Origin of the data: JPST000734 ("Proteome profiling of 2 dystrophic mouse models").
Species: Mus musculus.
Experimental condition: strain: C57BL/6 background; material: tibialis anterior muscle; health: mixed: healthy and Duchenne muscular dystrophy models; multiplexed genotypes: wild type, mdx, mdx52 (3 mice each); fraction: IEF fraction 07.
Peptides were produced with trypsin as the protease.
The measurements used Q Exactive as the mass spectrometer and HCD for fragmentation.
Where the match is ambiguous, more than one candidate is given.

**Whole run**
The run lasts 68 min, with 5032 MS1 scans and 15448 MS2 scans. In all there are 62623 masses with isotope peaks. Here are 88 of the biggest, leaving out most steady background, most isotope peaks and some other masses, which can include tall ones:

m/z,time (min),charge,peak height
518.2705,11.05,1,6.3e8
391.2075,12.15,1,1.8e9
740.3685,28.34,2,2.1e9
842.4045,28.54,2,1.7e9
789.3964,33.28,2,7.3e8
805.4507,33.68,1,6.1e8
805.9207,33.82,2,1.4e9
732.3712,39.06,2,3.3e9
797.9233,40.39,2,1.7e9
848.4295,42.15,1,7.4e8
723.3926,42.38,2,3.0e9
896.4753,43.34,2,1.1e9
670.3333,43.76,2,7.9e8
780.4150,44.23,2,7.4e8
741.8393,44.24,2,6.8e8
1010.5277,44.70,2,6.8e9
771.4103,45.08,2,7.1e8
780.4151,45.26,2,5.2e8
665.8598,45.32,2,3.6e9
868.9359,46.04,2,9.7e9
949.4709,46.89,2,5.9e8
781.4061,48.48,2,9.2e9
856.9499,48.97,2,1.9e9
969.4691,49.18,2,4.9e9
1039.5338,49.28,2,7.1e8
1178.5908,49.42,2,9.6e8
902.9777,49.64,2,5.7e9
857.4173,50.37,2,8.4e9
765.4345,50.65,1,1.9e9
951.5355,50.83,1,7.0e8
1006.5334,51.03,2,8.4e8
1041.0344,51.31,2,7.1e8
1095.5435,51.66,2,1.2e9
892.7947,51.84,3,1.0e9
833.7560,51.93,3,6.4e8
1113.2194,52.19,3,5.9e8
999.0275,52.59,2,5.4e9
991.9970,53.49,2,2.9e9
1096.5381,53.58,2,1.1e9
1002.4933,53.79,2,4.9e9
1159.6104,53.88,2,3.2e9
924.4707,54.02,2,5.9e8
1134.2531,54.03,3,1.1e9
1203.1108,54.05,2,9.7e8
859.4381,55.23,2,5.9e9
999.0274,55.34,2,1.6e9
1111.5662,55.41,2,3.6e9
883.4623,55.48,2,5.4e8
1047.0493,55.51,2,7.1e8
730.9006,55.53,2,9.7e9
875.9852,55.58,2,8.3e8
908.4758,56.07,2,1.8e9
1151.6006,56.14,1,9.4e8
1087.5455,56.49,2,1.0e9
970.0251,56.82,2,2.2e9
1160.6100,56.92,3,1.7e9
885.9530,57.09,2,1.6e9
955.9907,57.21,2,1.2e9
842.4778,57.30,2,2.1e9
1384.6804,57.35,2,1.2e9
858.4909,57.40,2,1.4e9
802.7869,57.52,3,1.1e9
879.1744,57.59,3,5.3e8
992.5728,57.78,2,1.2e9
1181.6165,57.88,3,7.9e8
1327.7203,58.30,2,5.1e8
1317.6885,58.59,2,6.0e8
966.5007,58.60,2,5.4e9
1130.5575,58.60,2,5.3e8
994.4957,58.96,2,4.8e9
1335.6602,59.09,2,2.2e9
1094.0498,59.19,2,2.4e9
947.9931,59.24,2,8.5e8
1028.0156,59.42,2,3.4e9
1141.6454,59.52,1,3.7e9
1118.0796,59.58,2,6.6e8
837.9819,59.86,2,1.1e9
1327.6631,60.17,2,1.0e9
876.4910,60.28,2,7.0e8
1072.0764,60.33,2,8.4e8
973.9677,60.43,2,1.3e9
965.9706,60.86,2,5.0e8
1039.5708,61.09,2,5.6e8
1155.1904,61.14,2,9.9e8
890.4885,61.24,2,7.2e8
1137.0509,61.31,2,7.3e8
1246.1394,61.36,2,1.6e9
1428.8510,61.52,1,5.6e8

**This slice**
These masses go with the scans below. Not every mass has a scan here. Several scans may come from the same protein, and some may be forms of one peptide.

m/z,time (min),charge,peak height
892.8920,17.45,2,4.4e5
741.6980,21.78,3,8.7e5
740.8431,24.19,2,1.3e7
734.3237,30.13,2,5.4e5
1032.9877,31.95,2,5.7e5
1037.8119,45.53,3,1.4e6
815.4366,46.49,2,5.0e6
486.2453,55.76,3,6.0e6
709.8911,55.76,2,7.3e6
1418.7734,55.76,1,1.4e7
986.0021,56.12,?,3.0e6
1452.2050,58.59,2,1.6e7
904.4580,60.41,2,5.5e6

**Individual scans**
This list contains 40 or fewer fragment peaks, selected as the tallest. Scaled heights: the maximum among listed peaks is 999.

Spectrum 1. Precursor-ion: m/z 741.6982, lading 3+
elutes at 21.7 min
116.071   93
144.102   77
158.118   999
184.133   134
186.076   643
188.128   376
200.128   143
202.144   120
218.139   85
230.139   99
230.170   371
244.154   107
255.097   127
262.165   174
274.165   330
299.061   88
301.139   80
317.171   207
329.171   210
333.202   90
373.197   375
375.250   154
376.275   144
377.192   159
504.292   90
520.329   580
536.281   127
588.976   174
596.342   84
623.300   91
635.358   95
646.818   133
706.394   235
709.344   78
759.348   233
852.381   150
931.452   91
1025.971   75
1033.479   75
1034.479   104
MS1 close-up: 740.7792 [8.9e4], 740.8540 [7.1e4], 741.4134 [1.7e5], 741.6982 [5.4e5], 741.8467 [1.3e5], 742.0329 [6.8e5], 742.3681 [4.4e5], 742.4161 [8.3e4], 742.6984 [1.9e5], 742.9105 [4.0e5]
Ranked matches:
  [+229.1629]-TAADK[+100.0160]DRGEEDADGSK[+229.1629] 30%
Labelled peaks:
y1: 376.275
y3: 520.329
y4: 635.358
y5: 706.394
y10(2+): 646.818
b6: 931.452
b11(2+): 759.348
b13(2+): 852.381
tag ion: 230.170

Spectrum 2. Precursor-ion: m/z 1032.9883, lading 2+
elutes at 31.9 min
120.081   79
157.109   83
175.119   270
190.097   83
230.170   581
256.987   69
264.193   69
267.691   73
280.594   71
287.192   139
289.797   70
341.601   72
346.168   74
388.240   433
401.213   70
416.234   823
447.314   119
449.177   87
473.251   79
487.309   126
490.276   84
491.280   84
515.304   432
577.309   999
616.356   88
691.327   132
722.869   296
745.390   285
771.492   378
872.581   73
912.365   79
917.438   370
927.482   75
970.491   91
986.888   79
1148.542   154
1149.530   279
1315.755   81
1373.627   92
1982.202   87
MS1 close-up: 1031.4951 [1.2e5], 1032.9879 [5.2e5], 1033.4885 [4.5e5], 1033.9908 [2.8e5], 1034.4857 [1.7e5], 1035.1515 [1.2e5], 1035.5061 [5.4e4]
Ranked matches:
  [+229.1629]-GEVTEGDAQEQDSPAFR 99%
Labelled peaks:
y1: 175.119
y4: 490.276
y5: 577.309
y10: 1148.542
b1: 287.192
b2: 416.234
b3: 515.304
b4: 616.356
b5: 745.390
b7: 917.438
b11: 1373.627
y1-H2O: 157.109
y4-NH3: 473.251
a2: 388.240
a3: 487.309
Imm-F: 120.081
tag ion: 230.170

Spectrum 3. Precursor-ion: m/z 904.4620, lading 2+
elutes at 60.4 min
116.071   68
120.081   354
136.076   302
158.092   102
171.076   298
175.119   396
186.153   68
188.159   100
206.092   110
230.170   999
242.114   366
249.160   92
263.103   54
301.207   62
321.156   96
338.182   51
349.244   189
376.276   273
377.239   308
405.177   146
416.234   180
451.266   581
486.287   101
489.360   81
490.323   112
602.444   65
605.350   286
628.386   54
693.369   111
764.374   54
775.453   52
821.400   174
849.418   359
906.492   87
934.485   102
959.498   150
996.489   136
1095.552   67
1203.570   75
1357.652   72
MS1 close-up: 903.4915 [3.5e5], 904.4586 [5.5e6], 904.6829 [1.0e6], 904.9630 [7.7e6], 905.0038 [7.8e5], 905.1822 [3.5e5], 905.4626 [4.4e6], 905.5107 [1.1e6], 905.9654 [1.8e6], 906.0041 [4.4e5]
Ranked matches:
  [+229.1629]-FLDEDFVFDIYR 99%
Labelled peaks:
y1: 175.119
y2: 338.182
y3: 451.266
y7: 959.498
y9: 1203.570
b1: 377.239
b2: 490.323
b3: 605.350
b5: 849.418
b6: 996.489
b7: 1095.552
b9: 1357.652
y1-NH3: 158.092
y2-NH3: 321.156
a1: 349.244
internal DF: 263.103
Imm-F: 120.081
Imm-Y: 136.076
tag ion: 230.170

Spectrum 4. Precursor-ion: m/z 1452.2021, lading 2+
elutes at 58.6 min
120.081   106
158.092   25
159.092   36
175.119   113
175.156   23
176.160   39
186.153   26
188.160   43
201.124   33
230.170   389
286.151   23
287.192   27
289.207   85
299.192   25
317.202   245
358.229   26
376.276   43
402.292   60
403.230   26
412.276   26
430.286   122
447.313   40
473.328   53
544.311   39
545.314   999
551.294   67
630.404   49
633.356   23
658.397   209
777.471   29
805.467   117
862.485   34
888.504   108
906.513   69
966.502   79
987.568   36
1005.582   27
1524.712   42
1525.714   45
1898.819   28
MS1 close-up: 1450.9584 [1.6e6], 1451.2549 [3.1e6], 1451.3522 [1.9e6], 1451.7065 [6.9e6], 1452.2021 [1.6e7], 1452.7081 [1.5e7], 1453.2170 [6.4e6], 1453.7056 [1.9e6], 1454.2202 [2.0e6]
Ranked matches:
  [+229.1629]-SLDIFTVGGSGDGEVTN[+0.9840]SAWETFQR 70%
  [+229.1629]-SLDIFTVGGSGDGEVTNSAWETFQR isolated at M+1 15%
Deamidation and a 13C precursor both add about 1 Da.
Labelled peaks (top candidate):
y1: 175.119
y4: 551.294
y18: 1898.819
b1: 317.202
b2: 430.286
b3: 545.314
b4: 658.397
b5: 805.467
b6: 906.513
b7: 1005.582
y1-NH3: 158.092
y2-NH3: 286.151
b2-H2O: 412.276
b6-H2O: 888.504
b7-H2O: 987.568
a1: 289.207
a2: 402.292
a4: 630.404
a5: 777.471
internal TV: 201.124
Imm-F: 120.081
Imm-W: 159.092
tag ion: 230.170

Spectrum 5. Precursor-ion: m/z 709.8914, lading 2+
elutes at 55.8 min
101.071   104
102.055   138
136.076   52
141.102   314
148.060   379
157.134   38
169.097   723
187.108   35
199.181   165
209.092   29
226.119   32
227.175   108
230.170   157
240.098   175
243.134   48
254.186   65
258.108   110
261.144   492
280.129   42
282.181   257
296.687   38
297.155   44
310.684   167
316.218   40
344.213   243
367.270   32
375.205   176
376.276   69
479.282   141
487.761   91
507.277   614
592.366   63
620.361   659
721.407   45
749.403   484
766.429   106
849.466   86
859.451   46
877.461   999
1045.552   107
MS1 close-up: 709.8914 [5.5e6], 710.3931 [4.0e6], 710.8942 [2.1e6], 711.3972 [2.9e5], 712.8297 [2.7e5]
Ranked matches:
  [+229.1629]-NYLEQPAILE 99%
Labelled peaks:
y1: 148.060
y2: 261.144
b1: 344.213
b2: 507.277
b3: 620.361
b4: 749.403
b5: 877.461
b7: 1045.552
y2-H2O: 243.134
b5-H2O: 859.451
a1: 316.218
a2: 479.282
a3: 592.366
a4: 721.407
a5: 849.466
internal PA-CO: 141.102
internal PA: 169.097
internal IL-CO: 199.181
internal QP: 226.119
internal IL: 227.175
internal EQ-H2O: 240.098
internal EQ: 258.108
internal PAI: 282.181
internal QPA: 297.155
Imm-Q: 101.071
Imm-E: 102.055
Imm-Y: 136.076
tag ion: 230.170

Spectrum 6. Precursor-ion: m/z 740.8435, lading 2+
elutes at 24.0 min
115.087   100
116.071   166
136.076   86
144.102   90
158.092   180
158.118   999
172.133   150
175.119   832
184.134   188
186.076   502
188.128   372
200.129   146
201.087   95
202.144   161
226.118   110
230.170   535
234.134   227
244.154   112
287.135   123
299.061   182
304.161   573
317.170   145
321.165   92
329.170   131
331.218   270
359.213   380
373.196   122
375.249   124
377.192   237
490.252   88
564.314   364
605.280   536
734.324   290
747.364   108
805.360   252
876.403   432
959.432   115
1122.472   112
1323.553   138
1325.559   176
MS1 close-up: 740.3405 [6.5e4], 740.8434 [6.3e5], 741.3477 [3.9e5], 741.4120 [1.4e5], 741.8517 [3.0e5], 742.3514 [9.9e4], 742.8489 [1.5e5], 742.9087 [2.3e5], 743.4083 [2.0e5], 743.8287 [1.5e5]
Ranked matches:
  [+229.1629]-EMDEAATAEER 99%
Labelled peaks:
y1: 175.119
y2: 304.161
y7: 747.364
y10: 1122.472
b1: 359.213
b2: 490.252
b3: 605.280
b4: 734.324
b5: 805.360
b6: 876.403
y1-NH3: 158.092
y2-NH3: 287.135
b7-H2O: 959.432
a1: 331.218
internal EA: 201.087
tag ion: 230.170

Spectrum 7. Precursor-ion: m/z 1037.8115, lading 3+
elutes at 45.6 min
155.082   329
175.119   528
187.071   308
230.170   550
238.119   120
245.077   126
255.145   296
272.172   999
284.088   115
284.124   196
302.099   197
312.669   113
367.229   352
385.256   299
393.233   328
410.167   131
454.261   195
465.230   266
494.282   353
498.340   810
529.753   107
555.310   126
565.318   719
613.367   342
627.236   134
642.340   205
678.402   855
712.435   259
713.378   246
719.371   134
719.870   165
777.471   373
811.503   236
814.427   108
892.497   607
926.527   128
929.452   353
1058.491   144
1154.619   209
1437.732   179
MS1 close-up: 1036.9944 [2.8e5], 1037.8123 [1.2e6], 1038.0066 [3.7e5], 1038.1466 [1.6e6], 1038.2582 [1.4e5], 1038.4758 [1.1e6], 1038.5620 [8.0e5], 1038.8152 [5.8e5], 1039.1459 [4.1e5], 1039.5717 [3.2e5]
Ranked matches:
  [+229.1629]-HSTSATDEGEDGEEPGEGGNDVVDLLPR 99%
Labelled peaks:
y1: 175.119
y2: 272.172
y3: 385.256
y4: 498.340
y5: 613.367
y6: 712.435
y7: 811.503
y8: 926.527
y11: 1154.619
y14: 1437.732
y14(2+): 719.371
b1: 367.229
b2: 454.261
b3: 555.310
b4: 642.340
b5: 713.378
b6: 814.427
b7: 929.452
b7(2+): 465.230
b8: 1058.491
b8(2+): 529.753
y2-NH3: 255.145
b4-H2O(2+): 312.669
internal PG: 155.082
internal EG: 187.071
internal DE: 245.077
internal DEG-H2O: 284.088
internal EPG: 284.124
internal DEG: 302.099
tag ion: 230.170
y14(2+) iso1: 719.870

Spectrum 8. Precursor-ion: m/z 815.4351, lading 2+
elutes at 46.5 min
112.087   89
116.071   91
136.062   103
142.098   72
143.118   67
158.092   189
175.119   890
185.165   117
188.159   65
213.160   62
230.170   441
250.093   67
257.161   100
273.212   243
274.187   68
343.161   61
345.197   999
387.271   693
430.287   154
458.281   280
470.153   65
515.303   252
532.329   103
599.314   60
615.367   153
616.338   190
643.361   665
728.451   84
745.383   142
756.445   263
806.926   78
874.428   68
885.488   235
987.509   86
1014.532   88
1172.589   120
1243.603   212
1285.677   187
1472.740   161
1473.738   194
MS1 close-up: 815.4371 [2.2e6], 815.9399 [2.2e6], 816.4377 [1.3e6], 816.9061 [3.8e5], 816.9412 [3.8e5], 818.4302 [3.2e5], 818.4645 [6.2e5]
Ranked matches:
  [+229.1629]-DLGQIEENDLVR 99%
Labelled peaks:
y1: 175.119
y2: 274.187
y3: 387.271
y5: 616.338
y6: 745.383
y7: 874.428
y8: 987.509
y10: 1172.589
y11: 1285.677
b1: 345.197
b2: 458.281
b3: 515.303
b4: 643.361
b5: 756.445
b6: 885.488
b7: 1014.532
b9: 1243.603
y1-NH3: 158.092
y2-NH3: 257.161
y5-NH3: 599.314
a2: 430.287
a4: 615.367
a5: 728.451
precursor-NH3(2+): 806.926
internal LV-CO: 185.165
internal LV: 213.160
internal NDL: 343.161
Imm-R-NH3: 112.087
tag ion: 230.170

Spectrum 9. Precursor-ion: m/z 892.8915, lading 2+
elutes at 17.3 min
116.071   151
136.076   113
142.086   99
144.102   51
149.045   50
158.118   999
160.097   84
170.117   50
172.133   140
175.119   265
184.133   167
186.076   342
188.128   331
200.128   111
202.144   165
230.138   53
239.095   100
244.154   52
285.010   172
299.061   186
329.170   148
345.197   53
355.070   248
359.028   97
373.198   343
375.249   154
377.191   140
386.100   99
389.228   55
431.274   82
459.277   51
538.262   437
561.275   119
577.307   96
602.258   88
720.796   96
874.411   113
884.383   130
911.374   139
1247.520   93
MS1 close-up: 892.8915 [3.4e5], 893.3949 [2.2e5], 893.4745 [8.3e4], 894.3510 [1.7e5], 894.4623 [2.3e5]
Ranked matches:
  [+229.1629]-DREEDEEDAYER 90%
Labelled peaks:
y1: 175.119
y4: 538.262
y7: 911.374
y11(2+): 720.796
b1: 345.197
b5: 874.411
b8: 1247.520
precursor-NH3(2+): 884.383
Imm-Y: 136.076

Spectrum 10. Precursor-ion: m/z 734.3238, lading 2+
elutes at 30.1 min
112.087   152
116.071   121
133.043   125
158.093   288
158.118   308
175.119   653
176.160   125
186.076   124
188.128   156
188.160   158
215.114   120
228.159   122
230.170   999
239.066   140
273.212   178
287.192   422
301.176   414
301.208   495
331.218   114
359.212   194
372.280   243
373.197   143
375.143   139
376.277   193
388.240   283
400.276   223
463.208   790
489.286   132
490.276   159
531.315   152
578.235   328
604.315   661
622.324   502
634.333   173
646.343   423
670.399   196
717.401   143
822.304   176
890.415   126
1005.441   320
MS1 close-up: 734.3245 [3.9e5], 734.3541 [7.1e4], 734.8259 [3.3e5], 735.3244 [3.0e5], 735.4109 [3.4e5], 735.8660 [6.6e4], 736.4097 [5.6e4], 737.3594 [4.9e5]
Ranked matches:
  [+229.1629]-GIMDEDDAC[+57.0215]GR 99%
Labelled peaks:
y1: 175.119
y4: 463.208
y5: 578.235
y7: 822.304
b1: 287.192
b2: 400.276
b3: 531.315
b4: 646.343
b6: 890.415
b7: 1005.441
y1-NH3: 158.093
y2-NH3: 215.114
y3-NH3: 375.143
a2: 372.280
Imm-R-NH3: 112.087
Imm-C(cam): 133.043
tag ion: 230.170

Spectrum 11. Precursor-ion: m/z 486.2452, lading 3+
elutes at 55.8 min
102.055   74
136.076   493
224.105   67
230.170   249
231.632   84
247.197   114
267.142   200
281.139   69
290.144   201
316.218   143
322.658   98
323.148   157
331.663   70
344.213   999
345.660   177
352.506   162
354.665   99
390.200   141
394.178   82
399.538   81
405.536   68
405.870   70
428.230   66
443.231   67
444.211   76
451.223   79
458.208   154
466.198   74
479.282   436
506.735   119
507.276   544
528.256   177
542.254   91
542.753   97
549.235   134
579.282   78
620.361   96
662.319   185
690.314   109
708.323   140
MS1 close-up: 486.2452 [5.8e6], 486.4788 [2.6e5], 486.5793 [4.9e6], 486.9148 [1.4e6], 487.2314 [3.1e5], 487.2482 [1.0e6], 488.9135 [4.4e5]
Ranked matches: unknown

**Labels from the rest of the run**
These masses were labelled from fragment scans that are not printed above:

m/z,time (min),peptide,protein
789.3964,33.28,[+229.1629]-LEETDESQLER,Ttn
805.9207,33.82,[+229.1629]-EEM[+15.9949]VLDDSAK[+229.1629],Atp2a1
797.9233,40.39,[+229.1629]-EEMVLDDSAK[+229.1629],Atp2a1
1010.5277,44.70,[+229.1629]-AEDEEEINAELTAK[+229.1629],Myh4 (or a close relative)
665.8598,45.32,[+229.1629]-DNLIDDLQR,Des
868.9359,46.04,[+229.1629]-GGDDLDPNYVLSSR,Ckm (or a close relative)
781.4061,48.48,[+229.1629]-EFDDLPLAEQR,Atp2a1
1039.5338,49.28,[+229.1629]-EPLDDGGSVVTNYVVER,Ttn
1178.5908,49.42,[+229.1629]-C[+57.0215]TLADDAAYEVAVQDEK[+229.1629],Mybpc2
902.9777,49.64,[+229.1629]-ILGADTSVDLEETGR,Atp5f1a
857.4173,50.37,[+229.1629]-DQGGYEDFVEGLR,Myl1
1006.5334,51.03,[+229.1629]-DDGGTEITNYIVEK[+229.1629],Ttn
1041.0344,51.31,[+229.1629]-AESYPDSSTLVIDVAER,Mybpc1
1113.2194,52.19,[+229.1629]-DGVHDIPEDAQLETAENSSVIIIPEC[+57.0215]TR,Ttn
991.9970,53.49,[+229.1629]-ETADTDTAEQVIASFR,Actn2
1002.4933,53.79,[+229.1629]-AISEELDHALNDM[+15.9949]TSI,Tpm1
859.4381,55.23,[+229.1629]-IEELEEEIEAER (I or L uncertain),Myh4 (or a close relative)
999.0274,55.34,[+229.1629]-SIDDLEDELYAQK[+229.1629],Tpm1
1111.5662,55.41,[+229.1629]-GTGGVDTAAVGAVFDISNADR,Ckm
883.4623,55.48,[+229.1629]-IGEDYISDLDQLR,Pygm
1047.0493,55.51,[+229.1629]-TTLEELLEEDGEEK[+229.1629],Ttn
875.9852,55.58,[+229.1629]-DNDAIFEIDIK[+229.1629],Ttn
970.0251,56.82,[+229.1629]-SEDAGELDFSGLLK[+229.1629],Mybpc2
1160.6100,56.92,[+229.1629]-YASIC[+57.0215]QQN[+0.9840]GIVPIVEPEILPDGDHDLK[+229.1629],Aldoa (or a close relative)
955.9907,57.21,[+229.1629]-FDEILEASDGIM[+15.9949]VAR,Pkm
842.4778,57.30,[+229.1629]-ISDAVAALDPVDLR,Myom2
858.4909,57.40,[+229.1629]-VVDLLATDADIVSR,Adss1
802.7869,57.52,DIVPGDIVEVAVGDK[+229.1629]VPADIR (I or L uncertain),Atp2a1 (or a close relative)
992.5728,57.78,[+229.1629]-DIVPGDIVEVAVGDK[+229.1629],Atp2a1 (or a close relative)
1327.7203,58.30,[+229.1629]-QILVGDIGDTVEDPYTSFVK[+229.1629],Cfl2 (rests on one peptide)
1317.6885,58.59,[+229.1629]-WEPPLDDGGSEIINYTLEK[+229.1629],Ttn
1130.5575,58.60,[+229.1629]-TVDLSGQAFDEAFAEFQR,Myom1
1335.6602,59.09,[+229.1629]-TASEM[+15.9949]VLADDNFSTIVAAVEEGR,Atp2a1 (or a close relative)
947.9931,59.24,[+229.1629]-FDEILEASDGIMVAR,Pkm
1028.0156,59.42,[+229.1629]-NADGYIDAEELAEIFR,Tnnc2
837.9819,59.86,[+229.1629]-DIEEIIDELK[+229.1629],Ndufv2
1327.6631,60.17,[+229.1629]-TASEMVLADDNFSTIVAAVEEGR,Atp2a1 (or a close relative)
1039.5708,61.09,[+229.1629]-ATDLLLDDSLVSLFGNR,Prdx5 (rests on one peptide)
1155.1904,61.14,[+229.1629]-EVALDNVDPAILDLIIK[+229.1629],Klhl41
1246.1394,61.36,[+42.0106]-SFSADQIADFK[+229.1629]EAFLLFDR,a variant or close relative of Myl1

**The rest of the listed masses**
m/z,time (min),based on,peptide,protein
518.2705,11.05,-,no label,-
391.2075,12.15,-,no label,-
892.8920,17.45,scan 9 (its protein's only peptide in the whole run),[+229.1629]-DREEDEEDAYER,Rbm25 (rests on one peptide)
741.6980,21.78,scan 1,[+229.1629]-TAADK[+100.0160]DRGEEDADGSK[+229.1629] (only a guess),"Eif4g1, if the peptide is right"
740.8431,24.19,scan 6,[+229.1629]-EMDEAATAEER,Eif4g1
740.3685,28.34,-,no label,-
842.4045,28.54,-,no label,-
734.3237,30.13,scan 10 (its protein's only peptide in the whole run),[+229.1629]-GIMDEDDAC[+57.0215]GR,Jup (rests on one peptide)
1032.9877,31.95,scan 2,[+229.1629]-GEVTEGDAQEQDSPAFR,Cdc123
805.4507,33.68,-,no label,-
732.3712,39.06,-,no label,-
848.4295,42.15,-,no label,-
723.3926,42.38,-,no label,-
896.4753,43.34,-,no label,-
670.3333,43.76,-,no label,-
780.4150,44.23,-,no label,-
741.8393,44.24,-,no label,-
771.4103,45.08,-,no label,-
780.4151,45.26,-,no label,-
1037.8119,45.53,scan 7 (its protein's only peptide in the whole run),[+229.1629]-HSTSATDEGEDGEEPGEGGNDVVDLLPR,Ckap5 (rests on one peptide)
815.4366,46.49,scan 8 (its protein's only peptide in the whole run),[+229.1629]-DLGQIEENDLVR,Dip2b (rests on one peptide)
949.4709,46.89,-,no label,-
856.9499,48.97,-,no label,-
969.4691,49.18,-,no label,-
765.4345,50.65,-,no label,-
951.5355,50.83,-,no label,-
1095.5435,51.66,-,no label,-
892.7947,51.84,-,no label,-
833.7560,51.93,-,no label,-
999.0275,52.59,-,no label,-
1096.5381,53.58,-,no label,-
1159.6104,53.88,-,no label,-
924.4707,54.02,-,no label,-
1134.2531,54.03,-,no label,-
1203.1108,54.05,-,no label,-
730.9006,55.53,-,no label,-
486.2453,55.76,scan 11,no label,-
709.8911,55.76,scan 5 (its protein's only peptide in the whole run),[+229.1629]-NYLEQPAILE,Atp2a2 (rests on one peptide)
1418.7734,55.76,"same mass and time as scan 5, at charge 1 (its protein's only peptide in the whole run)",[+229.1629]-NYLEQPAILE,Atp2a2 (rests on one peptide)
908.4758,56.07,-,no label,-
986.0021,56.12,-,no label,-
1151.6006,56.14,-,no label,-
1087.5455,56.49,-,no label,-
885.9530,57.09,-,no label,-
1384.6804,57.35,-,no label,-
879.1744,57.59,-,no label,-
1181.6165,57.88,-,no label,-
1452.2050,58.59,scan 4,[+229.1629]-SLDIFTVGGSGDGEVTN[+0.9840]SAWETFQR (uncertain),Lamb1
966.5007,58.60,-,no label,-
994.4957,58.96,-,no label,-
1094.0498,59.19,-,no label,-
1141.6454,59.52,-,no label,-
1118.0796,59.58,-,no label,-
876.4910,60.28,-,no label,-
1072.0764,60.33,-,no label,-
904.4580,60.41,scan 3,[+229.1629]-FLDEDFVFDIYR,Cdc123
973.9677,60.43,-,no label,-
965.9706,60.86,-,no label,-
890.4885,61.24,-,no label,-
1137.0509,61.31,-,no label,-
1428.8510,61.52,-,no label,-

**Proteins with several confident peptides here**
- Scans 2 and 3: 2 peptides of Translation initiation factor eIF2 assembly protein (Cdc123, Q8CII2). These scans cover residues 225-236 and 272-288 of its 336 residues.